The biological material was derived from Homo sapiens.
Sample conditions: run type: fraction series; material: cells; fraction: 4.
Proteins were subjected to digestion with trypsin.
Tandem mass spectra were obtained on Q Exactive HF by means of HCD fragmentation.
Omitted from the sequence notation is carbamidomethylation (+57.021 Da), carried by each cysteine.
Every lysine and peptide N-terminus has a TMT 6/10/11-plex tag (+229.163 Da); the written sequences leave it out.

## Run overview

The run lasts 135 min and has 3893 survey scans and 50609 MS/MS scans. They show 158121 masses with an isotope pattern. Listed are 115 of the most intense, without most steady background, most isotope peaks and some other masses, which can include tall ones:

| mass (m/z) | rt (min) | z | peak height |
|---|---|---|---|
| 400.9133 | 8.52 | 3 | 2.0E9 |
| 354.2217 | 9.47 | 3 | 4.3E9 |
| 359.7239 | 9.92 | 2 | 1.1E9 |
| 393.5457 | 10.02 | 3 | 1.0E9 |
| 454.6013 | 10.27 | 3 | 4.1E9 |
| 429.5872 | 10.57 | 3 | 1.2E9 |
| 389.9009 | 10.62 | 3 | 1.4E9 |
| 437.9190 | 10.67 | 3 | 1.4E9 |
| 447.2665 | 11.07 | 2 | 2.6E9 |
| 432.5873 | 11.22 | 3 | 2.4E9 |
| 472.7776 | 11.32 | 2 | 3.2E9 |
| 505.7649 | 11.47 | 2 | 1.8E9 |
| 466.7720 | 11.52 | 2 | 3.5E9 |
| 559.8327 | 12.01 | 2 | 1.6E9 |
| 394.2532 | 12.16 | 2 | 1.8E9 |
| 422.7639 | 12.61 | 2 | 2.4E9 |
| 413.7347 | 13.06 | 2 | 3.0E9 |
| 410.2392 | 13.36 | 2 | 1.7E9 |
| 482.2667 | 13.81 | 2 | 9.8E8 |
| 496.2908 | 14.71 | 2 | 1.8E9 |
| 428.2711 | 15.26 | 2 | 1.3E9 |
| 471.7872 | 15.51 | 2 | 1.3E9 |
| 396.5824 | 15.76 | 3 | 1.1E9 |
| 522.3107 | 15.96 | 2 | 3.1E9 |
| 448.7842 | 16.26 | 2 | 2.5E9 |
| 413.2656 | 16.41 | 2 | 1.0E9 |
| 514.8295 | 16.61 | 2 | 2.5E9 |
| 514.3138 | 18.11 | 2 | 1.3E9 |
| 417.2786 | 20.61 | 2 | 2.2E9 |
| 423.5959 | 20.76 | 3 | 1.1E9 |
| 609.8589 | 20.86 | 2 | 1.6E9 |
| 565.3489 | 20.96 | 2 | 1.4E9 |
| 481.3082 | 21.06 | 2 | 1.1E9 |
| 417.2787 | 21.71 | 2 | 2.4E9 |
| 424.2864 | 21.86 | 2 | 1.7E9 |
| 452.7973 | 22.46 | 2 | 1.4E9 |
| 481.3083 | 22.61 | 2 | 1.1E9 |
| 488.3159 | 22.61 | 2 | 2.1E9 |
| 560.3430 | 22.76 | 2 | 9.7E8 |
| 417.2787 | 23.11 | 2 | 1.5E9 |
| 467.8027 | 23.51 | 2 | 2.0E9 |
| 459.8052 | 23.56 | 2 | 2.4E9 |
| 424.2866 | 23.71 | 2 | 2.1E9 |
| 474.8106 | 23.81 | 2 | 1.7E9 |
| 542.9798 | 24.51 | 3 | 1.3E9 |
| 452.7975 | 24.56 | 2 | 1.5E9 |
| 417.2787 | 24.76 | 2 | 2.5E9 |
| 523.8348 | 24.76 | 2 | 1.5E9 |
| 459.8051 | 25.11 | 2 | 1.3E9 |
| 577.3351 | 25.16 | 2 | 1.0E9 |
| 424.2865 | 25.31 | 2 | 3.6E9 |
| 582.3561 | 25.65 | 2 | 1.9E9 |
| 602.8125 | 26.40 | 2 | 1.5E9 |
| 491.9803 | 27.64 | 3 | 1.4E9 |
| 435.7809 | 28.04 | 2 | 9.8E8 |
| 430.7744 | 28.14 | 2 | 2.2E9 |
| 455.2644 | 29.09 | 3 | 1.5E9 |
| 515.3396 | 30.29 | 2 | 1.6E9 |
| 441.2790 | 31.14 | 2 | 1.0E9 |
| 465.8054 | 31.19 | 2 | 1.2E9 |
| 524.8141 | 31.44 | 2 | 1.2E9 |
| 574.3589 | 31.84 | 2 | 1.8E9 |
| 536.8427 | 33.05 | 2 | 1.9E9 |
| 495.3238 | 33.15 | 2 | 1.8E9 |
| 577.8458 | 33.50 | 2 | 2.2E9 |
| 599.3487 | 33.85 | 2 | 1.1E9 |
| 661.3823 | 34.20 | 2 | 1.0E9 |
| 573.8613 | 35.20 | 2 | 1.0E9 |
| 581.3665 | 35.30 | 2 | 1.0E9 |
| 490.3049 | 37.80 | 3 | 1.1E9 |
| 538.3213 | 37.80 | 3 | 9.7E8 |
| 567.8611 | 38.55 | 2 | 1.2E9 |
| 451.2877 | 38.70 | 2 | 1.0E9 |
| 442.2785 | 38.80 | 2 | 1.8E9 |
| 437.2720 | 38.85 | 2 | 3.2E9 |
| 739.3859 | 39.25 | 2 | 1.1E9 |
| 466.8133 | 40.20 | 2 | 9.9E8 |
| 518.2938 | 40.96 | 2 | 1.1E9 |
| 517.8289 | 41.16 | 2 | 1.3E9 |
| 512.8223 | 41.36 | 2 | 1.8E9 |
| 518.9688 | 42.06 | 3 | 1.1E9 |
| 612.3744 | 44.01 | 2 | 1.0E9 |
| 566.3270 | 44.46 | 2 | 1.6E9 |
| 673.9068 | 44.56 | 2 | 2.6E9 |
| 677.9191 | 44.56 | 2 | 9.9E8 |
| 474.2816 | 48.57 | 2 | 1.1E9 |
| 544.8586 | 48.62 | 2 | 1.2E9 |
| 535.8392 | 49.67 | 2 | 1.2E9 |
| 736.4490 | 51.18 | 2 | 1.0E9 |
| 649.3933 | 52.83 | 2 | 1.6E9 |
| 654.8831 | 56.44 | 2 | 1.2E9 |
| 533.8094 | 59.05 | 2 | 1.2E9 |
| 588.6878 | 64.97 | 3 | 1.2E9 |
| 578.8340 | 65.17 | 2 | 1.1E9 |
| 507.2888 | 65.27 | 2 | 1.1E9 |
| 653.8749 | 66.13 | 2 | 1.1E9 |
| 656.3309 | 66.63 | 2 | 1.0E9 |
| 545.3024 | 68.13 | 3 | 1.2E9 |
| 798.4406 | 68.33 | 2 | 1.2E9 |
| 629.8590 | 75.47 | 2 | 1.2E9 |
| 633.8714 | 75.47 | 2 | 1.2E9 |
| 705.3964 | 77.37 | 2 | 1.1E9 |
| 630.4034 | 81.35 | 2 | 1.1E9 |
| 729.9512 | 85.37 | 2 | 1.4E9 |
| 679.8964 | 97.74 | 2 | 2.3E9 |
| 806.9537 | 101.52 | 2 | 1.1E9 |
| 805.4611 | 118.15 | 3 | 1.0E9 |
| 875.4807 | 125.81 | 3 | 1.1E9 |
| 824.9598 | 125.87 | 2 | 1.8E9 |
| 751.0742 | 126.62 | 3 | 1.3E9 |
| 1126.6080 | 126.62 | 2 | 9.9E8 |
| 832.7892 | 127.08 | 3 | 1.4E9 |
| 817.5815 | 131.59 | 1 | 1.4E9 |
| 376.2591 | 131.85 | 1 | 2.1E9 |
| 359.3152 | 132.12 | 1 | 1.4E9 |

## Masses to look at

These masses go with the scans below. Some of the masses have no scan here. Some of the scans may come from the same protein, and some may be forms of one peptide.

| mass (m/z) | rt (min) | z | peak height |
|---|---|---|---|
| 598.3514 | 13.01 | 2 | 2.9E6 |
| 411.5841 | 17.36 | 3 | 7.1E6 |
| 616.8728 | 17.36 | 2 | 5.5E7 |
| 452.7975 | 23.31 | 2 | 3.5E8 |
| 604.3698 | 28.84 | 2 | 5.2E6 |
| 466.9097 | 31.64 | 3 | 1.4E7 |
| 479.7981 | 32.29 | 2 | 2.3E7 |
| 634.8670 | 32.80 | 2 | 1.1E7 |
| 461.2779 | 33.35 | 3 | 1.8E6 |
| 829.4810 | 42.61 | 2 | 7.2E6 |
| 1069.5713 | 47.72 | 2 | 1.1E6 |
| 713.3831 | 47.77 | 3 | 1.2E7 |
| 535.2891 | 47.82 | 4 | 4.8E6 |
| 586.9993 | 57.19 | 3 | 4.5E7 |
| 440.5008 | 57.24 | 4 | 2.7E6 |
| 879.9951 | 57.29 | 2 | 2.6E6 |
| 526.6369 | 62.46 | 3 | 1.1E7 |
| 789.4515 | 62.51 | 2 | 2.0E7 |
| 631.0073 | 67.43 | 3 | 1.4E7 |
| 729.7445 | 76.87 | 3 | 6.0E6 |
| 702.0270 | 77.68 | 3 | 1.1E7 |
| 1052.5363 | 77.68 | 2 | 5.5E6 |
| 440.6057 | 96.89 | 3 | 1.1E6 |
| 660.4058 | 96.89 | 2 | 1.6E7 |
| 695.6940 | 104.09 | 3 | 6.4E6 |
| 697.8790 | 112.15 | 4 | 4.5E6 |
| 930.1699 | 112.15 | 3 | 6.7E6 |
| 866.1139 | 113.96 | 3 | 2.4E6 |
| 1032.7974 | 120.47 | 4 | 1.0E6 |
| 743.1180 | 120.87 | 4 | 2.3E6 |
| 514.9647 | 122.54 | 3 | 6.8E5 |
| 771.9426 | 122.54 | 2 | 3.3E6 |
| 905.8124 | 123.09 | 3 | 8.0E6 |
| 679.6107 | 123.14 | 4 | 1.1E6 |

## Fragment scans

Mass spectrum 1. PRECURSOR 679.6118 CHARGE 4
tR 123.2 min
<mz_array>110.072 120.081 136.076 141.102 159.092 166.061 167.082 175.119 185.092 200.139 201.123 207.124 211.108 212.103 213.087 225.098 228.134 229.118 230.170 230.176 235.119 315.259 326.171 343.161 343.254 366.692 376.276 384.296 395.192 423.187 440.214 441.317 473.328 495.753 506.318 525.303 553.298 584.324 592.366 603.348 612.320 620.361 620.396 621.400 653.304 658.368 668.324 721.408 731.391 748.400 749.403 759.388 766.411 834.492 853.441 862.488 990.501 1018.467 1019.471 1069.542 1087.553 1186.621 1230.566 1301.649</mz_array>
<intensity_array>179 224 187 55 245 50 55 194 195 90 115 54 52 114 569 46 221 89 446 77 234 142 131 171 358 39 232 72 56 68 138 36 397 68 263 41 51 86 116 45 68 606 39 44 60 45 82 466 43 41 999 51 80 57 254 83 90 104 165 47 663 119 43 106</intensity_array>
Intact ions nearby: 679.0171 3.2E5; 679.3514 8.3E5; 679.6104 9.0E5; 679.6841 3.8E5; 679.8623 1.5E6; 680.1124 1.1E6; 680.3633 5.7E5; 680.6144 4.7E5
Suggested sequence: IYNEIPDINLDVPHSYSVLER (secure, 99%)
Ion assignments: 175.12 (y_1 +R), 603.35 (y_5), 766.41 (y_6 +Y), 853.44 (y_7 +S), 990.50 (y_8 +H), 495.75 (y_8++), 1087.55 (y_9 +P), 1186.62 (y_10 +V), 1301.65 (y_11 +D), 343.25 (b_1 +I), 506.32 (b_2 +Y), 620.36 (b_3 +N), 749.40 (b_4 +E), 862.49 (b_5 +I), 748.40 (y_6-H2O), 1069.54 (y_9-H2O), 731.39 (b_4-H2O), 315.26 (a_1), 592.37 (a_3), 721.41 (a_4), 834.49 (a_5), 185.09 (int. PD-CO), 200.14 (int. IN-CO), 201.12 (int. DI-CO), 207.12 (int. PH-CO), 213.09 (int. PD), 225.10 (int. HS), 228.13 (int. IN), 229.12 (int. DI), 235.12 (int. PH), 326.17 (int. IPD), 343.16 (int. DIN), 440.21 (int. PDIN), 553.30 (int. PDINL), 668.32 (int. PDINLD), 110.07 (imm. H), 136.08 (imm. Y), 230.17 (intact tag)

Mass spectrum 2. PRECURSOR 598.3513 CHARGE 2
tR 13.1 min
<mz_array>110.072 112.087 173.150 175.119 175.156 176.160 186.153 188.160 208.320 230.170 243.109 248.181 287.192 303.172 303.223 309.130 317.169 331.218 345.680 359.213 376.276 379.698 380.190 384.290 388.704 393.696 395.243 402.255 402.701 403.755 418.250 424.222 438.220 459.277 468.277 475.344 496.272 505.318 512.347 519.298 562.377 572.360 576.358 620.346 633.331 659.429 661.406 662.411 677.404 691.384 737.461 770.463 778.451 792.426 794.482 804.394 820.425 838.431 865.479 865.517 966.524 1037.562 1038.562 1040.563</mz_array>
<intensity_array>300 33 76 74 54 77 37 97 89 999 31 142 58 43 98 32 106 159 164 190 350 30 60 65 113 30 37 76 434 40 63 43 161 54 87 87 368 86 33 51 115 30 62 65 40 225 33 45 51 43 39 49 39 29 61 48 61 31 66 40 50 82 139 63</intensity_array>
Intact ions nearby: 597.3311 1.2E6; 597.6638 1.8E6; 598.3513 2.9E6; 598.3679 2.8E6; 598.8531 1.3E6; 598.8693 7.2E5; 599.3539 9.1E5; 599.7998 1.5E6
Suggested sequence: TSTTAEK (secure, 99%)
Ion assignments: 376.28 (y_1 +K), 505.32 (y_2 +E), 576.36 (y_3 +A), 677.40 (y_4 +T), 778.45 (y_5 +T), 865.48 (y_6 +S), 331.22 (b_1 +T), 418.25 (b_2 +S), 519.30 (b_3 +T), 620.35 (b_4 +T), 691.38 (b_5 +A), 820.43 (b_6 +E), 303.22 (a_1), 792.43 (a_6), 230.17 (intact tag)

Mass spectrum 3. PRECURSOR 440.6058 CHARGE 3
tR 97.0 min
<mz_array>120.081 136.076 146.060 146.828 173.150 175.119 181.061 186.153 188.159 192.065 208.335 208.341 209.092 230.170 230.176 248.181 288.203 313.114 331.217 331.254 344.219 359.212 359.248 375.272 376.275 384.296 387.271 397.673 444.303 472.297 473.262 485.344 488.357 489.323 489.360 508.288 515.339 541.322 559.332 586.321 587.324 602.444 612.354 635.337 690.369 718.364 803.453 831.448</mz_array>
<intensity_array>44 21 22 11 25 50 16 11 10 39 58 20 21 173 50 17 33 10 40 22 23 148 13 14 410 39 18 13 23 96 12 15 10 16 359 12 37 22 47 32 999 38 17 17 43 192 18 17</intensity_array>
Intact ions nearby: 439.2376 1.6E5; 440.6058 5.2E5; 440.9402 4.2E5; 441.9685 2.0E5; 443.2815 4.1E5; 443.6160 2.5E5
Suggested sequence: EIDMLLK (secure, 98%)
Ion assignments: 376.28 (y_1 +K), 489.36 (y_2 +L), 602.44 (y_3 +L), 359.21 (b_1 +E), 472.30 (b_2 +I), 587.32 (b_3 +D), 718.36 (b_4 +M), 831.45 (b_5 +L), 359.25 (y_1-NH3), 331.22 (a_1), 444.30 (a_2), 559.33 (a_3), 690.37 (a_4), 803.45 (a_5), 230.17 (intact tag)

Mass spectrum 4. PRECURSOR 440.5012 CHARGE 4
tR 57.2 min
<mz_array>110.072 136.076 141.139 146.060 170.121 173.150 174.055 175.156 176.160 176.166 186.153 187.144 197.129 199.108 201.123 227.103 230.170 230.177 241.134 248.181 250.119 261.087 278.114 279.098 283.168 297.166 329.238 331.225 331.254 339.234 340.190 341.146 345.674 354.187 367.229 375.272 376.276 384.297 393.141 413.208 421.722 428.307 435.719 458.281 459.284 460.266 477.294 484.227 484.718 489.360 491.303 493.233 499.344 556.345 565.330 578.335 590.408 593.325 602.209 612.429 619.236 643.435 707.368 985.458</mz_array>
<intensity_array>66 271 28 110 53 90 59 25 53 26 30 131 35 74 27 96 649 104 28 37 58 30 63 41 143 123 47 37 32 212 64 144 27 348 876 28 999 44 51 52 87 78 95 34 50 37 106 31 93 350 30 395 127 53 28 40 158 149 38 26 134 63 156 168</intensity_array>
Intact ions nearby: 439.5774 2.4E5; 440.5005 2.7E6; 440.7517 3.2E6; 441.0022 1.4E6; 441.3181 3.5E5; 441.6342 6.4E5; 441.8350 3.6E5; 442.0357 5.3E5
Suggested sequence: HPENYDLATLK (secure, 99%)
Ion assignments: 376.28 (y_1 +K), 489.36 (y_2 +L), 590.41 (y_3 +T), 331.23 (y_4++ +A), 367.23 (b_1 +H), 593.33 (b_3 +PE), 297.17 (b_3++), 707.37 (b_4 +N), 354.19 (b_4++), 435.72 (b_5++ +Y), 985.46 (b_6 +D), 493.23 (b_6++), 643.44 (y_4-H2O), 345.67 (b_4-NH3++), 484.23 (b_6-H2O++), 484.72 (b_6-NH3++), 339.23 (a_1), 565.33 (a_3), 199.11 (int. PE-CO), 227.10 (int. PE), 250.12 (int. NY-CO), 278.11 (int. NY), 279.10 (int. YD), 341.15 (int. PEN), 393.14 (int. NYD), 619.24 (int. PENYD), 110.07 (imm. H), 136.08 (imm. Y), 230.17 (intact tag)

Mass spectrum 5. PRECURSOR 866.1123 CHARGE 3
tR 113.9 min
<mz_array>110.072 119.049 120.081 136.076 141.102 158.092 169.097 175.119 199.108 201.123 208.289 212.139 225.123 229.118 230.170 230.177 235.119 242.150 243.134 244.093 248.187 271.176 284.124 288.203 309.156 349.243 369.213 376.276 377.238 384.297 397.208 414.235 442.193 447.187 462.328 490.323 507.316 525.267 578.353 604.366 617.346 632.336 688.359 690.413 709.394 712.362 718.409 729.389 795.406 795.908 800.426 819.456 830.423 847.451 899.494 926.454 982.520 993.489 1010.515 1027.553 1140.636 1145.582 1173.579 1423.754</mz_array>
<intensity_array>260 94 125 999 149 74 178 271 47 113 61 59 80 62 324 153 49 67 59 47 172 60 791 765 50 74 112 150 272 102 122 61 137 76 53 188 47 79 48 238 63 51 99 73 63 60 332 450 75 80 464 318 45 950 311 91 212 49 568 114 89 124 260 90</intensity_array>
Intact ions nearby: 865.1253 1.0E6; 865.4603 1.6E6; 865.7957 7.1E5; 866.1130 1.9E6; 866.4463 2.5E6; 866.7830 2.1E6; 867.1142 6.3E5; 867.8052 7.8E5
Suggested sequence: FINNEYYPADLQVAPTQDLR (secure, 99%)
Ion assignments: 175.12 (y_1 +R), 288.20 (y_2 +L), 632.34 (y_5 +TQD), 729.39 (y_6 +P), 800.43 (y_7 +A), 899.49 (y_8 +V), 1027.55 (y_9 +Q), 1140.64 (y_10 +L), 1423.75 (y_13 +PAD), 377.24 (b_1 +F), 490.32 (b_2 +I), 604.37 (b_3 +N), 718.41 (b_4 +N), 847.45 (b_5 +E), 1010.52 (b_6 +Y), 1173.58 (b_7 +Y), 158.09 (y_1-NH3), 271.18 (y_2-NH3), 712.36 (y_6-NH3), 830.42 (b_5-NH3), 993.49 (b_6-NH3), 349.24 (a_1), 462.33 (a_2), 690.41 (a_4), 819.46 (a_5), 982.52 (a_6), 1145.58 (a_7), 141.10 (int. PA-CO), 169.10 (int. PA), 199.11 (int. PT), 201.12 (int. DL-CO), 229.12 (int. DL), 242.15 (int. LQ), 244.09 (int. NE), 284.12 (int. PAD), 369.21 (int. VAPT), 397.21 (int. PADL), 442.19 (int. PTQD), 447.19 (int. YPAD), 525.27 (int. PADLQ), 120.08 (imm. F), 136.08 (imm. Y), 230.17 (intact tag)

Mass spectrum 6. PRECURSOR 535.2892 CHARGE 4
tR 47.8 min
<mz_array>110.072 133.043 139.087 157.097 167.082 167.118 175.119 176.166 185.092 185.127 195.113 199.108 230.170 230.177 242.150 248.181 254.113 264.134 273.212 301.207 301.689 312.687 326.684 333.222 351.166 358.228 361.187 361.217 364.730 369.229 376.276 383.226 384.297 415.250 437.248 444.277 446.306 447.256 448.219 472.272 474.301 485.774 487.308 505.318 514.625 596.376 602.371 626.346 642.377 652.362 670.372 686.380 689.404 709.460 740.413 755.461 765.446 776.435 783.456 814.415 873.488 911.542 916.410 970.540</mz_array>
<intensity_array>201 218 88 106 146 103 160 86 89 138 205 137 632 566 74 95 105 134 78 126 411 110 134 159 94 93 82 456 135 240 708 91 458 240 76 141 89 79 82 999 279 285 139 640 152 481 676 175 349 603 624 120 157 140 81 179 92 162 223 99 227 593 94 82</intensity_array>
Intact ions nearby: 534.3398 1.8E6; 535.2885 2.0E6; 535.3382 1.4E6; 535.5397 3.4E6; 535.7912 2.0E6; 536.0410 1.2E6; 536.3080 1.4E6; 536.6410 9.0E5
Suggested sequence: AGGGPTLQCPPPSSPEK (secure, 99%)
Ion assignments: 376.28 (y_1 +K), 505.32 (y_2 +E), 602.37 (y_3 +P), 301.69 (y_3++), 689.40 (y_4 +S), 776.44 (y_5 +S), 873.49 (y_6 +P), 437.25 (y_6++), 970.54 (y_7 +P), 485.77 (y_7++), 301.21 (b_1 +A), 358.23 (b_2 +G), 415.25 (b_3 +G), 472.27 (b_4 +G), 670.37 (b_6 +PT), 783.46 (b_7 +L), 487.31 (y_2-H2O), 652.36 (b_6-H2O), 765.45 (b_7-H2O), 273.21 (a_1), 444.28 (a_4), 642.38 (a_6), 755.46 (a_7), 157.10 (int. PS-CO), 167.08 (int. PS-H2O), 167.12 (int. PP-CO), 185.09 (int. PS), 195.11 (int. PP), 199.11 (int. PT), 242.15 (int. LQ), 133.04 (imm. C(cam)), 230.17 (intact tag)

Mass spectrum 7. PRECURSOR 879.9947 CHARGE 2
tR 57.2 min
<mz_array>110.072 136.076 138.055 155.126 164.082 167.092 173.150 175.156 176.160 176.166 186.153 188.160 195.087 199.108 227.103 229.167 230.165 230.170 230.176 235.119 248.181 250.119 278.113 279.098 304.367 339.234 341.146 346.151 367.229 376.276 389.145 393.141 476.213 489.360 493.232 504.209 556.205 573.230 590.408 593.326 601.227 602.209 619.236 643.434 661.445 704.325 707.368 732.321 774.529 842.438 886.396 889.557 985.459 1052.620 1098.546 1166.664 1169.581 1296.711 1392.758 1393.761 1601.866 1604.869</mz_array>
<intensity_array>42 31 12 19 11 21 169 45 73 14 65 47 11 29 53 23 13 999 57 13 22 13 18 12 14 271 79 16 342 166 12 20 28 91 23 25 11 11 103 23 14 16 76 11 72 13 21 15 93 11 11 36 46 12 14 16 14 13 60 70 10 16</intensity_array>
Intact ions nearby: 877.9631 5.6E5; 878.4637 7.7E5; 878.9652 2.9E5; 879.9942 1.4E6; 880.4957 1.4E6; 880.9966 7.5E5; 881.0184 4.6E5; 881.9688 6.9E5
Same neutral mass as scan 4, in a different charge state and at about the same time. Recurring here: that scan's b_1, b_3, b_4, b_6, b_6++, y_1, y_2 and y_3.
Suggested sequence: HPENYDLATLK (secure, 99%)
Ion assignments: 376.28 (y_1 +K), 489.36 (y_2 +L), 590.41 (y_3 +T), 661.45 (y_4 +A), 774.53 (y_5 +L), 889.56 (y_6 +D), 1052.62 (y_7 +Y), 1166.66 (y_8 +N), 1392.76 (y_10 +PE), 367.23 (b_1 +H), 593.33 (b_3 +PE), 707.37 (b_4 +N), 985.46 (b_6 +YD), 493.23 (b_6++), 1098.55 (b_7 +L), 1169.58 (b_8 +A), 643.43 (y_4-H2O), 339.23 (a_1), 199.11 (int. PE-CO), 227.10 (int. PE), 250.12 (int. NY-CO), 278.11 (int. NY), 279.10 (int. YD), 341.15 (int. PEN), 393.14 (int. NYD), 504.21 (int. PENY), 619.24 (int. PENYD), 732.32 (int. PENYDL), 110.07 (imm. H), 136.08 (imm. Y), 230.17 (intact tag), 1393.76 (y_10 13C)

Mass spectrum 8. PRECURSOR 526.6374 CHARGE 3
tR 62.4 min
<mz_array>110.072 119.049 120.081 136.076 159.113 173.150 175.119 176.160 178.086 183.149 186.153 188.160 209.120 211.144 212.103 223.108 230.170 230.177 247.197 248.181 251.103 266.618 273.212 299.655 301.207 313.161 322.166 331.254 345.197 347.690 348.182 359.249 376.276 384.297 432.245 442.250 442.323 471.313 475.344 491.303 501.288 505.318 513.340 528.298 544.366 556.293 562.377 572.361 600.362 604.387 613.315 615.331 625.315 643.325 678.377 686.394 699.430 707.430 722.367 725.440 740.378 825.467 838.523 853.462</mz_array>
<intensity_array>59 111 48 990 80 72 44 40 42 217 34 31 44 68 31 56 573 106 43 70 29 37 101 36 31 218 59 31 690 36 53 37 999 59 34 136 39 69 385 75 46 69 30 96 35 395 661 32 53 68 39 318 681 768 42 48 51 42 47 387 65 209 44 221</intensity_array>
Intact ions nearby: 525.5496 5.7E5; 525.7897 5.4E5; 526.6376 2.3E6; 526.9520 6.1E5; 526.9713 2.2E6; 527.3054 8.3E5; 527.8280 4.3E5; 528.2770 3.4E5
Suggested sequence: DPNSPLYSVK (secure, 99%)
Ion assignments: 376.28 (y_1 +K), 475.34 (y_2 +V), 562.38 (y_3 +S), 725.44 (y_4 +Y), 838.52 (y_5 +L), 345.20 (b_1 +D), 442.25 (b_2 +P), 556.29 (b_3 +N), 643.33 (b_4 +S), 740.38 (b_5 +P), 853.46 (b_6 +L), 359.25 (y_1-NH3), 544.37 (y_3-H2O), 707.43 (y_4-H2O), 625.32 (b_4-H2O), 722.37 (b_5-H2O), 528.30 (a_3), 615.33 (a_4), 825.47 (a_6), 183.15 (int. PL-CO), 211.14 (int. PL), 212.10 (int. PN), 223.11 (int. YS-CO), 251.10 (int. YS), 136.08 (imm. Y), 230.17 (intact tag)

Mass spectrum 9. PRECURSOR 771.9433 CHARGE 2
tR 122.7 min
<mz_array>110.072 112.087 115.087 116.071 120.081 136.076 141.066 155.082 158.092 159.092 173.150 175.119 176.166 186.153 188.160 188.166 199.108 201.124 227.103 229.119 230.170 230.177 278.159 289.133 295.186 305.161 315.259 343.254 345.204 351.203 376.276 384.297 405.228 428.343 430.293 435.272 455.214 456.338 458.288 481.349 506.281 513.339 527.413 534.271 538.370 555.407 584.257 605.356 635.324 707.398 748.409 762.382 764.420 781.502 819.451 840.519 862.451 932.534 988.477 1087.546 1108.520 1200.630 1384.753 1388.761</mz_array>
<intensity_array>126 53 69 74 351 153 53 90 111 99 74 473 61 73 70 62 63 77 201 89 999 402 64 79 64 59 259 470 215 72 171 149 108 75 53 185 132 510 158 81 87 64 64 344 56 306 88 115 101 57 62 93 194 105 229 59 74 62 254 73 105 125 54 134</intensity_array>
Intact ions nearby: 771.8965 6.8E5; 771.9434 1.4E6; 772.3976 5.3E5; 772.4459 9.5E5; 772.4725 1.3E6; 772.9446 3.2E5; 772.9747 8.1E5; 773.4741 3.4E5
Suggested sequence: LLVPEIDEVMR (secure, 99%)
Ion assignments: 175.12 (y_1 +R), 405.23 (y_3 +VM), 534.27 (y_4 +E), 762.38 (y_6 +ID), 988.48 (y_8 +PE), 1087.55 (y_9 +V), 1200.63 (y_10 +L), 343.25 (b_1 +L), 456.34 (b_2 +L), 555.41 (b_3 +V), 781.50 (b_5 +PE), 158.09 (y_1-NH3), 289.13 (y_2-NH3), 315.26 (a_1), 428.34 (a_2), 527.41 (a_3), 455.21 (int. PEID), 584.26 (int. PEIDE), 112.09 (imm. R-NH3), 230.17 (intact tag)
Looks chimeric with: FEELNMDLFR [z=2] - 435.27 (y_3), 506.28 (b_2), 635.32 (b_3), 748.41 (b_4), 862.45 (b_5), 1108.52 (b_7)

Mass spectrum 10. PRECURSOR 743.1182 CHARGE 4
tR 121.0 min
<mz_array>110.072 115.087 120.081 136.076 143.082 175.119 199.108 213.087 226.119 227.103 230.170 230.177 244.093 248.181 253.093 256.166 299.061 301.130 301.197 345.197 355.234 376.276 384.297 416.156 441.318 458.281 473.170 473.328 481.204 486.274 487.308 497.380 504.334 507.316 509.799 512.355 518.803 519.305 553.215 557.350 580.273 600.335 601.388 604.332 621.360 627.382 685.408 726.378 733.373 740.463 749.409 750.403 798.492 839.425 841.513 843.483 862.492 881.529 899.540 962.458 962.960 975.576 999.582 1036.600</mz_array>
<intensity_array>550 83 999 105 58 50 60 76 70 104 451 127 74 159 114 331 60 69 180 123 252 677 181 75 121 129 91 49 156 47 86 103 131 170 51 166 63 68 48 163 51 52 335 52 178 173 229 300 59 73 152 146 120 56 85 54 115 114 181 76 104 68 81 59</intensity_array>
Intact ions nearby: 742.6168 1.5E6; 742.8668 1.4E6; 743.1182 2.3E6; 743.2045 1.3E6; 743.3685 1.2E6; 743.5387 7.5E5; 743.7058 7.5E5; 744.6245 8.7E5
Suggested sequence: DLVQLTHYHDPEMDFFENMK as its M+2 isotope (secure, 99%)
Ion assignments: 376.28 (y_1 +K), 507.32 (y_2 +M), 621.36 (y_3 +N), 750.40 (y_4 +E), 345.20 (b_1 +D), 458.28 (b_2 +L), 557.35 (b_3 +V), 685.41 (b_4 +Q), 798.49 (b_5 +L), 899.54 (b_6 +T), 1036.60 (b_7 +H), 518.80 (b_7++), 600.34 (b_8++ +Y), 726.38 (b_10++ +HD), 839.43 (b_12++ +PE), 962.46 (b_14++ +MD), 604.33 (y_3-NH3), 733.37 (y_4-NH3), 881.53 (b_6-H2O), 509.80 (b_7-H2O++), 199.11 (int. PE-CO), 213.09 (int. DP), 227.10 (int. PE), 244.09 (int. EN), 253.09 (int. HD), 301.13 (int. HY), 416.16 (int. YHD), 473.17 (int. DPEM), 553.22 (int. HYHD), 110.07 (imm. H), 120.08 (imm. F), 136.08 (imm. Y), 230.17 (intact tag), 519.31 (b_7++ 13C), 962.96 (b_14++ 13C)

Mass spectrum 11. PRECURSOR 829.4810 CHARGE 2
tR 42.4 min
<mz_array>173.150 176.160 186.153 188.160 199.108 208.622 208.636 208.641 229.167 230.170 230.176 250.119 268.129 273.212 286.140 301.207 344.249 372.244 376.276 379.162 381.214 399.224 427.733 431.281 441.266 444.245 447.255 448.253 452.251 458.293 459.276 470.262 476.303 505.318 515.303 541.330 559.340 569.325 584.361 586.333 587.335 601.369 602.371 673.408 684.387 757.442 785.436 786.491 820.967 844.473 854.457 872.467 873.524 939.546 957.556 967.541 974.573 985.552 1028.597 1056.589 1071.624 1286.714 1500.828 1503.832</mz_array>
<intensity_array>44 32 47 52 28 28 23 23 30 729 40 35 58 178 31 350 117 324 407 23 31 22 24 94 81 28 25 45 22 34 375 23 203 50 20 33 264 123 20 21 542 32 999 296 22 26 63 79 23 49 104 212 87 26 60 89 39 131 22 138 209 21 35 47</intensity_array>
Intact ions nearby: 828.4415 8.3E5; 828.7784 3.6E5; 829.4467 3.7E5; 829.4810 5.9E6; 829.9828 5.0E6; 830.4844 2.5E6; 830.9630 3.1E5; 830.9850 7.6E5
Suggested sequence: AASQPTSLAPEK (secure, 99%)
Ion assignments: 376.28 (y_1 +K), 505.32 (y_2 +E), 602.37 (y_3 +P), 673.41 (y_4 +A), 786.49 (y_5 +L), 873.52 (y_6 +S), 974.57 (y_7 +T), 1071.62 (y_8 +P), 1286.71 (y_10 +SQ), 301.21 (b_1 +A), 372.24 (b_2 +A), 459.28 (b_3 +S), 587.34 (b_4 +Q), 684.39 (b_5 +P), 785.44 (b_6 +T), 872.47 (b_7 +S), 985.55 (b_8 +L), 1056.59 (b_9 +A), 584.36 (y_3-H2O), 441.27 (b_3-H2O), 569.33 (b_4-H2O), 854.46 (b_7-H2O), 967.54 (b_8-H2O), 273.21 (a_1), 344.25 (a_2), 431.28 (a_3), 559.34 (a_4), 757.44 (a_6), 844.47 (a_7), 957.56 (a_8), 1028.60 (a_9), 820.97 (precursor-NH3++), 199.11 (int. PT), 268.13 (int. PTS-H2O), 286.14 (int. PTS), 399.22 (int. PTSL), 470.26 (int. PTSLA), 230.17 (intact tag)

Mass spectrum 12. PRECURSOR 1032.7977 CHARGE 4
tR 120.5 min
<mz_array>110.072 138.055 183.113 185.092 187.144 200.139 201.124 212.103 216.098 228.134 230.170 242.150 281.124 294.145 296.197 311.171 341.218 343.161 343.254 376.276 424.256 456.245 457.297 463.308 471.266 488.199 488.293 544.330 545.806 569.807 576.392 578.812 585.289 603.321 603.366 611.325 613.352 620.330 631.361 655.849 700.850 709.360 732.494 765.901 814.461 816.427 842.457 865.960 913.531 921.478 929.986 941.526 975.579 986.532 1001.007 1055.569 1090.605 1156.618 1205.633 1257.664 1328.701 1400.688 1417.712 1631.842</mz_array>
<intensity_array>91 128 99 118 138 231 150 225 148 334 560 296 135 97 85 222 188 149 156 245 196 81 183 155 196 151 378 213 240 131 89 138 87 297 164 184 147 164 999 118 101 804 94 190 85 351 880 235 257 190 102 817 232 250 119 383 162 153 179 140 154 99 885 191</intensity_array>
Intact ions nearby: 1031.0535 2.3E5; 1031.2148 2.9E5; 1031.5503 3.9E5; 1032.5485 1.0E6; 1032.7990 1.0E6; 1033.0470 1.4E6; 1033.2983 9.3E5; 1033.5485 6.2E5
Suggested sequence: INSSPNVNTTASGVEDLNIIQVTIPDDDNERLSK as its M+1 isotope (secure, 98%)
Ion assignments: 376.28 (y_1 +K), 463.31 (y_2 +S), 576.39 (y_3 +L), 732.49 (y_4 +R), 975.58 (y_6 +NE), 488.29 (y_6++), 1090.61 (y_7 +D), 545.81 (y_7++), 1205.63 (y_8 +D), 603.32 (y_8++), 1417.71 (y_10 +PD), 709.36 (y_10++), 765.90 (y_11++ +I), 1631.84 (y_12 +T), 816.43 (y_12++), 865.96 (y_13++ +V), 929.99 (y_14++ +Q), 620.33 (y_14+++), 986.53 (y_15++ +I), 343.25 (b_1 +I), 457.30 (b_2 +N), 544.33 (b_3 +S), 631.36 (b_4 +S), 842.46 (b_6 +PN), 941.53 (b_7 +V), 1055.57 (b_8 +N), 1156.62 (b_9 +T), 1257.66 (b_10 +T), 1328.70 (b_11 +A), 1400.69 (y_10-NH3), 700.85 (y_10-NH3++), 921.48 (y_14-NH3++), 613.35 (b_4-H2O), 603.37 (a_4), 814.46 (a_6), 913.53 (a_7), 183.11 (int. VT-H2O), 185.09 (int. SP), 200.14 (int. LN-CO), 201.12 (int. VT), 212.10 (int. PN), 216.10 (int. NT), 228.13 (int. LN), 242.15 (int. IQ), 311.17 (int. PNV), 341.22 (int. LNI), 343.16 (int. DLN), 456.25 (int. DLNI), 230.17 (intact tag)

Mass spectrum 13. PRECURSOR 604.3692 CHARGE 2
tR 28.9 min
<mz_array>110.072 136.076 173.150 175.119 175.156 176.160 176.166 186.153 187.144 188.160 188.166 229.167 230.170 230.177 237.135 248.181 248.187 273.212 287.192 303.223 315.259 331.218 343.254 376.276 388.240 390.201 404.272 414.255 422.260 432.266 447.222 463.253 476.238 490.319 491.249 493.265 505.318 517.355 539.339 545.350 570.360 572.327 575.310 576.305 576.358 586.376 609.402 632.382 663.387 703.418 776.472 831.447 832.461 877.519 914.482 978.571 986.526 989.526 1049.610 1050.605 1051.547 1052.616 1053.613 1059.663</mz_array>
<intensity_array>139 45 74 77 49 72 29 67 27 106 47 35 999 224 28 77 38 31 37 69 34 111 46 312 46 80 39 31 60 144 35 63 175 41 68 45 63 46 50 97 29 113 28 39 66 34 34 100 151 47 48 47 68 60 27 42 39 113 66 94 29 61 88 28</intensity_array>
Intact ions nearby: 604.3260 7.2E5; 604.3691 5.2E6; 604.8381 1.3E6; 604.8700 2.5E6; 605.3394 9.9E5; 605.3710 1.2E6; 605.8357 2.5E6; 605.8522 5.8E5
Suggested sequence: TTISAEK (secure, 99%)
Ion assignments: 376.28 (y_1 +K), 505.32 (y_2 +E), 576.36 (y_3 +A), 663.39 (y_4 +S), 776.47 (y_5 +I), 877.52 (y_6 +T), 331.22 (b_1 +T), 432.27 (b_2 +T), 545.35 (b_3 +I), 632.38 (b_4 +S), 703.42 (b_5 +A), 832.46 (b_6 +E), 414.26 (b_2-H2O), 303.22 (a_1), 404.27 (a_2), 517.36 (a_3), 230.17 (intact tag)

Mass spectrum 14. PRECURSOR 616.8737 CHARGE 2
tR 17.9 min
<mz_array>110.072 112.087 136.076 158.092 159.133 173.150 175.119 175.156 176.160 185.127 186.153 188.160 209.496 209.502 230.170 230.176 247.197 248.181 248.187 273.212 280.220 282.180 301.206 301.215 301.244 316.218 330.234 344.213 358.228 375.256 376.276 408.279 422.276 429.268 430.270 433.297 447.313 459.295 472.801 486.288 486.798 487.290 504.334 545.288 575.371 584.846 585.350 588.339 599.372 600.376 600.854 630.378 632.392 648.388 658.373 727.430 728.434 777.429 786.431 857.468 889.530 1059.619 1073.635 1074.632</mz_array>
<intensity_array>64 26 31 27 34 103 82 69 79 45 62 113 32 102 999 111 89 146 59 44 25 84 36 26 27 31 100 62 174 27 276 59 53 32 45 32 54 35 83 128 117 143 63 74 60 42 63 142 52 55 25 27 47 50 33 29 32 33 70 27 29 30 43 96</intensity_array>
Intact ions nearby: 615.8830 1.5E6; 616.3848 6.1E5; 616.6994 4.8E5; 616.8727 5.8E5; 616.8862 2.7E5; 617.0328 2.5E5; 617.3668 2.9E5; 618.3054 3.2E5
Suggested sequence: NSNIQAK (probable, 90%)
Ion assignments: 376.28 (y_1 +K), 447.31 (y_2 +A), 575.37 (y_3 +Q), 889.53 (y_6 +SNI), 344.21 (b_1 +N), 545.29 (b_3 +SN), 658.37 (b_4 +I), 786.43 (b_5 +Q), 857.47 (b_6 +A), 316.22 (a_1), 630.38 (a_4), 230.17 (intact tag)

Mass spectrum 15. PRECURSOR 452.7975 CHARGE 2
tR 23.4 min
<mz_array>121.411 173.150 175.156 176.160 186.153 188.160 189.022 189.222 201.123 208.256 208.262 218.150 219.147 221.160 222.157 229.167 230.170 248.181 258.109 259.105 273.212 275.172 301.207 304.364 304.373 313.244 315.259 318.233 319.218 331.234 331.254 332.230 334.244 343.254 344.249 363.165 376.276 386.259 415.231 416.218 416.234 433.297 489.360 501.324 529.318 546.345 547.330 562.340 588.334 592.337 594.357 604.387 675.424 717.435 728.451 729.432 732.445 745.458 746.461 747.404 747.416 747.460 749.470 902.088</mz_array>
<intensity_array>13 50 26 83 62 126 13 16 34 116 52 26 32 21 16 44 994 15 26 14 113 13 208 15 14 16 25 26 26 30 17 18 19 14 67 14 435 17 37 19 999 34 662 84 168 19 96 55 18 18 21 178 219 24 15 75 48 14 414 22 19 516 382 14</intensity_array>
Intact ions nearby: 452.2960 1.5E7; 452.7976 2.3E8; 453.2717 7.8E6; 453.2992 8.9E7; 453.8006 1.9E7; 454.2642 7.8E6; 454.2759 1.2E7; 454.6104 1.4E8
Suggested sequence: not identified

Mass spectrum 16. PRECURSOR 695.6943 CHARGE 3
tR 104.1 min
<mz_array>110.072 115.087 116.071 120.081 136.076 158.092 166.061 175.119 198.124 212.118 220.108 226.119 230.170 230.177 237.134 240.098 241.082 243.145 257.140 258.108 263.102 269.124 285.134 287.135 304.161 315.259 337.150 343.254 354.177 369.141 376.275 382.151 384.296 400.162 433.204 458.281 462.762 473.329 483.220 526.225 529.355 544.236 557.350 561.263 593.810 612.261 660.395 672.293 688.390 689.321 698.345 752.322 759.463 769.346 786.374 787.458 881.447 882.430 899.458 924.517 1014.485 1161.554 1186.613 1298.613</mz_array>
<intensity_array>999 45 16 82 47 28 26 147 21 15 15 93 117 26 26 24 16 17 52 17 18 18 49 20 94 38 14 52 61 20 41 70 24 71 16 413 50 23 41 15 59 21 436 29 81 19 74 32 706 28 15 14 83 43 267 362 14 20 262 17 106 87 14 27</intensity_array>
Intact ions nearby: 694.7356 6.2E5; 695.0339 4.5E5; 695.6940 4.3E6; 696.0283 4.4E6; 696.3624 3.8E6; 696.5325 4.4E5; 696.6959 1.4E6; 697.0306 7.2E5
Suggested sequence: IDVMVHFDLPQQEER (secure, 99%)
Ion assignments: 175.12 (y_1 +R), 304.16 (y_2 +E), 433.20 (y_3 +E), 561.26 (y_4 +Q), 689.32 (y_5 +Q), 786.37 (y_6 +P), 899.46 (y_7 +L), 1014.49 (y_8 +D), 1161.55 (y_9 +F), 1298.61 (y_10 +H), 343.25 (b_1 +I), 458.28 (b_2 +D), 557.35 (b_3 +V), 688.39 (b_4 +M), 787.46 (b_5 +V), 924.52 (b_6 +H), 462.76 (b_6++), 1186.61 (b_8 +FD), 593.81 (b_8++), 158.09 (y_1-NH3), 287.14 (y_2-NH3), 544.24 (y_4-NH3), 672.29 (y_5-NH3), 769.35 (y_6-NH3), 881.45 (y_7-H2O), 882.43 (y_7-NH3), 315.26 (a_1), 529.36 (a_3), 660.40 (a_4), 759.46 (a_5), 198.12 (int. PQ-CO), 226.12 (int. PQ), 237.13 (int. VH), 240.10 (int. QE-H2O), 257.14 (int. HF-CO), 258.11 (int. QE), 263.10 (int. FD), 285.13 (int. HF), 354.18 (int. PQQ), 400.16 (int. HFD), 483.22 (int. PQQE), 612.26 (int. PQQEE), 110.07 (imm. H), 120.08 (imm. F), 230.17 (intact tag)

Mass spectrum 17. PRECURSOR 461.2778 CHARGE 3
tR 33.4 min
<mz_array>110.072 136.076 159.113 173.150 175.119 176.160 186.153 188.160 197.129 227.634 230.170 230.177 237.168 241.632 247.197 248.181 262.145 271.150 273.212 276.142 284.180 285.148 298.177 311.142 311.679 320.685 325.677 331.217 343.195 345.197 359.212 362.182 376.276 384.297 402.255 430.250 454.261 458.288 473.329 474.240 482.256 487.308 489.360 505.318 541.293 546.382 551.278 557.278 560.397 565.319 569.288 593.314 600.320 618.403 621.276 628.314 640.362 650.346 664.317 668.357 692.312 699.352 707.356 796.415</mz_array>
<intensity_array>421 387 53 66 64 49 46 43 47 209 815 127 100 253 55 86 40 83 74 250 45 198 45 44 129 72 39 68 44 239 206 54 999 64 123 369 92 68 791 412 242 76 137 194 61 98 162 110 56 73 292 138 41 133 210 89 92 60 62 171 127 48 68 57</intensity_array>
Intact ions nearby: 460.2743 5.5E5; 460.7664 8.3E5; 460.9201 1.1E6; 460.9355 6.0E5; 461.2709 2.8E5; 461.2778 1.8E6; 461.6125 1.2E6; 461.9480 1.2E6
Suggested sequence: DHSVQLPK (secure, 99%)
Ion assignments: 376.28 (y_1 +K), 473.33 (y_2 +P), 237.17 (y_2++), 345.20 (b_1 +D), 482.26 (b_2 +H), 241.63 (b_2++), 569.29 (b_3 +S), 285.15 (b_3++), 668.36 (b_4 +V), 796.42 (b_5 +Q), 551.28 (b_3-H2O), 276.14 (b_3-H2O++), 650.35 (b_4-H2O), 325.68 (b_4-H2O++), 454.26 (a_2), 541.29 (a_3), 640.36 (a_4), 110.07 (imm. H), 230.17 (intact tag)

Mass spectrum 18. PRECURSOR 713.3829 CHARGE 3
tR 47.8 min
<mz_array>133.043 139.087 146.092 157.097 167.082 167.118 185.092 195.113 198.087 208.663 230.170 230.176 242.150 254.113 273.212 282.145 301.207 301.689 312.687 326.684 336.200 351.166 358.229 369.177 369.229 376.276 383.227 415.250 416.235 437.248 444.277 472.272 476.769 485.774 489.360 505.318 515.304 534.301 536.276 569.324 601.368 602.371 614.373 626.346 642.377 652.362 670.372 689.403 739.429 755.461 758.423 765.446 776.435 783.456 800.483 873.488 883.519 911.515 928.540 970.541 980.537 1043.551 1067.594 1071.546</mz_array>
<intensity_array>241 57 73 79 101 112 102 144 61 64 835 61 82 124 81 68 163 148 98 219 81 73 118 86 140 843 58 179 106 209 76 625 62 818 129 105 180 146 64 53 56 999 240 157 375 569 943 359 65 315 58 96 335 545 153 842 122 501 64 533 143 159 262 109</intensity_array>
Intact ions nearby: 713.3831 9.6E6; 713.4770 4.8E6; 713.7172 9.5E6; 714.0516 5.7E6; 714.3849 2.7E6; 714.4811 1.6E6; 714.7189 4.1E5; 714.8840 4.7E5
The same neutral mass as scan 6, at another charge and at about the same time. The peaks in common include that scan's y_3, y_3++, y_4, y_5, y_6, y_6++, y_7 and y_7++.
Suggested sequence: AGGGPTLQCPPPSSPEK (secure, 99%)
Ion assignments: 376.28 (y_1 +K), 505.32 (y_2 +E), 602.37 (y_3 +P), 301.69 (y_3++), 689.40 (y_4 +S), 776.44 (y_5 +S), 873.49 (y_6 +P), 437.25 (y_6++), 970.54 (y_7 +P), 485.77 (y_7++), 1067.59 (y_8 +P), 534.30 (y_8++), 301.21 (b_1 +A), 358.23 (b_2 +G), 415.25 (b_3 +G), 472.27 (b_4 +G), 569.32 (b_5 +P), 670.37 (b_6 +T), 783.46 (b_7 +L), 911.52 (b_8 +Q), 1071.55 (b_9 +C), 336.20 (y_4-H2O++), 758.42 (y_5-H2O), 476.77 (y_7-H2O++), 652.36 (b_6-H2O), 765.45 (b_7-H2O), 273.21 (a_1), 444.28 (a_4), 642.38 (a_6), 755.46 (a_7), 883.52 (a_8), 1043.55 (a_9), 157.10 (int. PS-CO), 167.08 (int. PS-H2O), 167.12 (int. PP-CO), 185.09 (int. PS), 195.11 (int. PP), 242.15 (int. LQ), 282.15 (int. PPS), 369.18 (int. PPSS), 133.04 (imm. C(cam)), 230.17 (intact tag)

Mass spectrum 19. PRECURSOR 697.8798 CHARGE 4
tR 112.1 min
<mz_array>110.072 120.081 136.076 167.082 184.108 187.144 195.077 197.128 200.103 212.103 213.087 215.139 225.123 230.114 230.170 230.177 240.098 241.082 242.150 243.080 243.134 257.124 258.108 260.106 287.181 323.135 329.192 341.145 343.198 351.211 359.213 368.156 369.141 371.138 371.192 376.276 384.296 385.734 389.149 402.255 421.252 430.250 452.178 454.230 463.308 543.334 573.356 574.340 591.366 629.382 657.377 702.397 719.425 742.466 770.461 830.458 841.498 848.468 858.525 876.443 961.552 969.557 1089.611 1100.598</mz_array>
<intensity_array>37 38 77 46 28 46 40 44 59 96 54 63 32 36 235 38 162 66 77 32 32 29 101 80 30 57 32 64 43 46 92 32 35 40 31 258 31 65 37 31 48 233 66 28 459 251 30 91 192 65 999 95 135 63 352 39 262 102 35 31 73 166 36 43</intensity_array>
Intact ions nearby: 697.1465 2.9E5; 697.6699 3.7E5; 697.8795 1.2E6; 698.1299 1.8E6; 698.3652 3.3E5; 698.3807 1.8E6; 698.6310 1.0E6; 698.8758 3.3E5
Suggested sequence: EALNLAQMQEQTLQLEQQSK (secure, 99%)
Ion assignments: 376.28 (y_1 +K), 463.31 (y_2 +S), 591.37 (y_3 +Q), 719.43 (y_4 +Q), 848.47 (y_5 +E), 961.55 (y_6 +L), 1089.61 (y_7 +Q), 359.21 (b_1 +E), 430.25 (b_2 +A), 543.33 (b_3 +L), 657.38 (b_4 +N), 770.46 (b_5 +L), 841.50 (b_6 +A), 969.56 (b_7 +Q), 1100.60 (b_8 +M), 573.36 (y_3-H2O), 574.34 (y_3-NH3), 287.18 (y_3-H2O++), 702.40 (y_4-NH3), 351.21 (y_4-H2O++), 830.46 (y_5-H2O), 402.26 (a_2), 629.38 (a_4), 742.47 (a_5), 187.14 (int. TL-CO), 197.13 (int. TL-H2O), 200.10 (int. AQ), 212.10 (int. QT-H2O), 215.14 (int. TL), 225.12 (int. LE-H2O), 230.11 (int. QT), 240.10 (int. QE-H2O), 242.15 (int. LQ), 243.13 (int. LE), 257.12 (int. QQ), 258.11 (int. QE), 260.11 (int. QM), 343.20 (int. QTL), 371.14 (int. MQE-H2O), 371.19 (int. QLE), 389.15 (int. MQE), 230.17 (intact tag)

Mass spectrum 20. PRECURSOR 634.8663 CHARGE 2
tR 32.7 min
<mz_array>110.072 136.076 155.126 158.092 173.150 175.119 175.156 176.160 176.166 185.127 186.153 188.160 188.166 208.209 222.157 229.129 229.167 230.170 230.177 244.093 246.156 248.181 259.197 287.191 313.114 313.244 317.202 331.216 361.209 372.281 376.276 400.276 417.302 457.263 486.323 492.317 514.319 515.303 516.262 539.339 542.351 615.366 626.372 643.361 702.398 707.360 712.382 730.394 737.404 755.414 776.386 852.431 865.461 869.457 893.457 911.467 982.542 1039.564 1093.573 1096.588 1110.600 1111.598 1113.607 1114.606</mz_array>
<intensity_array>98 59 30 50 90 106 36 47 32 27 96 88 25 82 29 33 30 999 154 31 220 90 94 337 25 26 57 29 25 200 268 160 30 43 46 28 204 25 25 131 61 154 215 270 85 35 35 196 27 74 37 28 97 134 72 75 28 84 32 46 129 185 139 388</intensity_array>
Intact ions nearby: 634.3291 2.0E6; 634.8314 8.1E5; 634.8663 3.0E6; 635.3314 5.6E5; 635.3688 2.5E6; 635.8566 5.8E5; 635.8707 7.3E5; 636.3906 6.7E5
Suggested sequence: GINESYK (secure, 99%)
Ion assignments: 376.28 (y_1 +K), 539.34 (y_2 +Y), 626.37 (y_3 +S), 755.41 (y_4 +E), 869.46 (y_5 +N), 982.54 (y_6 +I), 287.19 (b_1 +G), 400.28 (b_2 +I), 514.32 (b_3 +N), 643.36 (b_4 +E), 730.39 (b_5 +S), 893.46 (b_6 +Y), 737.40 (y_4-H2O), 852.43 (y_5-NH3), 712.38 (b_5-H2O), 259.20 (a_1), 372.28 (a_2), 486.32 (a_3), 615.37 (a_4), 702.40 (a_5), 865.46 (a_6), 136.08 (imm. Y), 230.17 (intact tag)

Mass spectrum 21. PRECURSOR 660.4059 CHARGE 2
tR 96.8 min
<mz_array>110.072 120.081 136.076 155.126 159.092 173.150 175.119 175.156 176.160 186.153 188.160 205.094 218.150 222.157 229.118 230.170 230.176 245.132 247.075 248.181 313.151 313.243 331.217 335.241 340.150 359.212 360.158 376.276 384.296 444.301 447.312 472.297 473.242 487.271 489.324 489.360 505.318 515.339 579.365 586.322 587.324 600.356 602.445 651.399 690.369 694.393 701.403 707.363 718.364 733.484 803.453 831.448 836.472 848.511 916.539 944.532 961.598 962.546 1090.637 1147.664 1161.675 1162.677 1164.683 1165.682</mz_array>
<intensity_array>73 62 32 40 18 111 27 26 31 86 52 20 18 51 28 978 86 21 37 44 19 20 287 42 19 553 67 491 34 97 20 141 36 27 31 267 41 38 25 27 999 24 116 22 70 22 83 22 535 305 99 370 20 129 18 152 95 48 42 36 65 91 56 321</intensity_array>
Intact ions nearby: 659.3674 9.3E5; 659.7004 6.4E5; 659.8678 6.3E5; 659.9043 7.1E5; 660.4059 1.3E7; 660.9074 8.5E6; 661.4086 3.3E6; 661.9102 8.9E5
Same neutral mass as scan 3, in a different charge state and at about the same time. Recurring here: that scan's b_1, b_2, b_3, b_4, b_5, y_1, y_2 and y_3.
Suggested sequence: EIDMLLK (secure, 99%)
Ion assignments: 376.28 (y_1 +K), 489.36 (y_2 +L), 602.45 (y_3 +L), 733.48 (y_4 +M), 848.51 (y_5 +D), 961.60 (y_6 +I), 359.21 (b_1 +E), 472.30 (b_2 +I), 587.32 (b_3 +D), 718.36 (b_4 +M), 831.45 (b_5 +L), 944.53 (b_6 +L), 331.22 (a_1), 444.30 (a_2), 690.37 (a_4), 803.45 (a_5), 916.54 (a_6), 651.40 (precursor-H2O++), 229.12 (int. ID), 245.13 (int. ML), 247.08 (int. DM), 360.16 (int. IDM), 473.24 (int. IDML), 230.17 (intact tag)

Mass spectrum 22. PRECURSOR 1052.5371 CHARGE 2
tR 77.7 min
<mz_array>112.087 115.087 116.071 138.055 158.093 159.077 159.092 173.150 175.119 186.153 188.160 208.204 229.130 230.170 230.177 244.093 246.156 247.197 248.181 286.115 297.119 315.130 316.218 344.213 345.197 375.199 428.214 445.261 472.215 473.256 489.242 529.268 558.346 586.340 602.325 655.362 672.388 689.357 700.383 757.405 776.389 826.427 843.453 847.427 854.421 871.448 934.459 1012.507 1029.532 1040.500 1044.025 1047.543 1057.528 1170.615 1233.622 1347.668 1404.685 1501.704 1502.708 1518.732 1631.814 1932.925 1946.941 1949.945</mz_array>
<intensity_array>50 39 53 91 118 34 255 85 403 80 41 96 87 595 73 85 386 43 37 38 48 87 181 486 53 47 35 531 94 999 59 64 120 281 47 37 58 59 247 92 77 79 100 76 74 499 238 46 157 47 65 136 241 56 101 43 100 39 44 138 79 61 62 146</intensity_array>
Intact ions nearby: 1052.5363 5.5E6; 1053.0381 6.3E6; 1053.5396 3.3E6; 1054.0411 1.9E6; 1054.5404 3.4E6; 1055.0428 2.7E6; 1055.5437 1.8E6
Suggested sequence: NEINGNWISASSINEAR (secure, 99%)
Ion assignments: 175.12 (y_1 +R), 246.16 (y_2 +A), 375.20 (y_3 +E), 489.24 (y_4 +N), 602.33 (y_5 +I), 689.36 (y_6 +S), 776.39 (y_7 +S), 847.43 (y_8 +A), 934.46 (y_9 +S), 1047.54 (y_10 +I), 1233.62 (y_11 +W), 1347.67 (y_12 +N), 1404.69 (y_13 +G), 1518.73 (y_14 +N), 1631.81 (y_15 +I), 344.21 (b_1 +N), 473.26 (b_2 +E), 586.34 (b_3 +I), 700.38 (b_4 +N), 757.41 (b_5 +G), 871.45 (b_6 +N), 1057.53 (b_7 +W), 1170.62 (b_8 +I), 158.09 (y_1-NH3), 229.13 (y_2-NH3), 472.22 (y_4-NH3), 1029.53 (y_10-H2O), 1501.70 (y_14-NH3), 854.42 (b_6-NH3), 1040.50 (b_7-NH3), 316.22 (a_1), 445.26 (a_2), 558.35 (a_3), 672.39 (a_4), 843.45 (a_6), 1044.03 (precursor-NH3++), 159.08 (int. SA), 244.09 (int. NE), 286.12 (int. NGN), 297.12 (int. NEA-H2O), 315.13 (int. NEA), 428.21 (int. INEA), 112.09 (imm. R-NH3), 159.09 (imm. W), 230.17 (intact tag), 1502.71 (y_14-NH3 13C)

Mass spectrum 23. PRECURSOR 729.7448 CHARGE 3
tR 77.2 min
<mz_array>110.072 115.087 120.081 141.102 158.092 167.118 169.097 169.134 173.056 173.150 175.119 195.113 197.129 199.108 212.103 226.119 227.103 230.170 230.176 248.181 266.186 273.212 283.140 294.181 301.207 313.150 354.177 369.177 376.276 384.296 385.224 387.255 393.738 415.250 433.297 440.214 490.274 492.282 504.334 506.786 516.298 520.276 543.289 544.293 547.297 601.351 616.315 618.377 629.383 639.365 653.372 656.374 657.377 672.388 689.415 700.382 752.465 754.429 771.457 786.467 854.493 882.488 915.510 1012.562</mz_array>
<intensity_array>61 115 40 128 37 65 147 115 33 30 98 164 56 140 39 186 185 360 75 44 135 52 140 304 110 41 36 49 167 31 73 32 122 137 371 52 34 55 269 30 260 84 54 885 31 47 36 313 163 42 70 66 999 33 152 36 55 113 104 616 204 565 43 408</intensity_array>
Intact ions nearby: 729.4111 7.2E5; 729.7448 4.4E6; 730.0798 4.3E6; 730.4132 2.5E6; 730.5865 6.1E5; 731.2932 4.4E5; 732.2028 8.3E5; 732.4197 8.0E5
Suggested sequence: ANELPQPPVPEPANAGK (secure, 99%)
Ion assignments: 376.28 (y_1 +K), 433.30 (y_2 +G), 504.33 (y_3 +A), 618.38 (y_4 +N), 689.42 (y_5 +A), 786.47 (y_6 +P), 393.74 (y_6++), 915.51 (y_7 +E), 1012.56 (y_8 +P), 506.79 (y_8++), 653.37 (y_11++ +PPV), 301.21 (b_1 +A), 415.25 (b_2 +N), 544.29 (b_3 +E), 657.38 (b_4 +L), 754.43 (b_5 +P), 882.49 (b_6 +Q), 601.35 (y_4-NH3), 672.39 (y_5-NH3), 385.22 (y_6-NH3++), 639.37 (b_4-H2O), 273.21 (a_1), 387.26 (a_2), 516.30 (a_3), 629.38 (a_4), 854.49 (a_6), 141.10 (int. PA-CO), 167.12 (int. PP-CO), 169.10 (int. PA), 169.13 (int. PV-CO), 195.11 (int. PP), 197.13 (int. PV), 199.11 (int. PE-CO), 226.12 (int. PQ), 227.10 (int. PE), 283.14 (int. PAN), 294.18 (int. PPV), 354.18 (int. PANA), 520.28 (int. PPVPE), 230.17 (intact tag)

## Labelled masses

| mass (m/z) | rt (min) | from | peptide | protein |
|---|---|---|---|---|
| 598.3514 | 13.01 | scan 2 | TSTTAEK | DDX19A |
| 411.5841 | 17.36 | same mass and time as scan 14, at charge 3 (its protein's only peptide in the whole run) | NSNIQAK | SHCBP1 (rests on one peptide) |
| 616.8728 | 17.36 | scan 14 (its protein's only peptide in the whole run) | NSNIQAK | SHCBP1 (rests on one peptide) |
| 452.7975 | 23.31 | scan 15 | not assigned | - |
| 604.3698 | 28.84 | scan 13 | TTISAEK | UTP20 |
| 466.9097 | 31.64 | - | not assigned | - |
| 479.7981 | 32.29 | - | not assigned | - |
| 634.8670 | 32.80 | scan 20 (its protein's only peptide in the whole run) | GINESYK | PPT1 (rests on one peptide) |
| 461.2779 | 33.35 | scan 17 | DHSVQLPK | BAZ1A |
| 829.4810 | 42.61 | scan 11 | AASQPTSLAPEK | MBOAT7 |
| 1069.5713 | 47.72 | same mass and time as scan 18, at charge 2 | AGGGPTLQCPPPSSPEK | MBOAT7 |
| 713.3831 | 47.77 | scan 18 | AGGGPTLQCPPPSSPEK | MBOAT7 |
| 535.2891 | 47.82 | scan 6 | AGGGPTLQCPPPSSPEK | MBOAT7 |
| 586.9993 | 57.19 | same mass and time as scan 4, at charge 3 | HPENYDLATLK | GTF2I (or a close relative) |
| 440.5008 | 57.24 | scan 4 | HPENYDLATLK | GTF2I (or a close relative) |
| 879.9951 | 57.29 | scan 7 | HPENYDLATLK | GTF2I (or a close relative) |
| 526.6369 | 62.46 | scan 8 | DPNSPLYSVK | DDX19A (or a close relative) |
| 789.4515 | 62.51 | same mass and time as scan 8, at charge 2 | DPNSPLYSVK | DDX19A (or a close relative) |
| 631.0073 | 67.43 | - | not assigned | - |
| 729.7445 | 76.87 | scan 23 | ANELPQPPVPEPANAGK | GTF2I |
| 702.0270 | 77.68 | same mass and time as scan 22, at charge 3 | NEINGNWISASSINEAR | PDCD4 |
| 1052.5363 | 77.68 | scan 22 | NEINGNWISASSINEAR | PDCD4 |
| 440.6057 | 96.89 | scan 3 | EIDMLLK | PDCD4 |
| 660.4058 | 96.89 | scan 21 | EIDMLLK | PDCD4 |
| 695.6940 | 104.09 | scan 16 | IDVMVHFDLPQQEER | ATAD3B |
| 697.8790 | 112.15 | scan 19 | EALNLAQMQEQTLQLEQQSK | ATAD3B |
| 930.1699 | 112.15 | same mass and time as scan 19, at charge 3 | EALNLAQMQEQTLQLEQQSK | ATAD3B |
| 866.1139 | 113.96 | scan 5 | FINNEYYPADLQVAPTQDLR | UTP20 |
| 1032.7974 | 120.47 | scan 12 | INSSPNVNTTASGVEDLNIIQVTIPDDDNERLSK as its M+1 isotope | GTF2I |
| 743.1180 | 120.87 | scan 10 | DLVQLTHYHDPEMDFFENMK as its M+2 isotope | UTP20 |
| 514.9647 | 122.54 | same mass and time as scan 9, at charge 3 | LLVPEIDEVMR | UTP20 |
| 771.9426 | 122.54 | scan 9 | LLVPEIDEVMR | UTP20 |
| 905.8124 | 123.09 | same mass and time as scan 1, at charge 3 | IYNEIPDINLDVPHSYSVLER | PDCD4 |
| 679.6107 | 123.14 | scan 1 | IYNEIPDINLDVPHSYSVLER | PDCD4 |

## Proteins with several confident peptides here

- Scans 1, 3, 21 and 22: 3 peptides of Programmed cell death protein 4 (PDCD4, Q53EL6). These scans cover residues 38-54, 330-336 and 408-428 of its 469 residues.
- Scans 2 and 8: 2 peptides of ATP-dependent RNA helicase DDX19A (DDX19A, Q9NUU7). These scans cover residues 40-46 and 82-91 of its 478 residues. 1 of the peptides could also come from a close relative.
- Scans 4, 7, 12 and 23: 3 peptides of General transcription factor II-I (GTF2I, P78347). These scans cover residues 161-171, 327-343 and 828-861 of its 998 residues. 1 of the peptides could also come from a close relative.
- Scans 5, 9, 10 and 13: 4 peptides of Small subunit processome component 20 homolog (UTP20, O75691). These scans cover residues 849-868, 1313-1319, 1560-1579 and 2236-2246 of its 2785 residues.
- Scans 6, 11 and 18: 2 peptides of Membrane-bound acylglycerophosphatidylinositol O-acyltransferase MBOAT7 (MBOAT7, Q96N66). These scans cover residues 272-288 and 457-468 of its 472 residues.
- Scans 16 and 19: 2 peptides of ATPase family AAA domain-containing protein 3B (ATAD3B, Q5T9A4). These scans cover residues 73-92 and 467-481 of its 648 residues.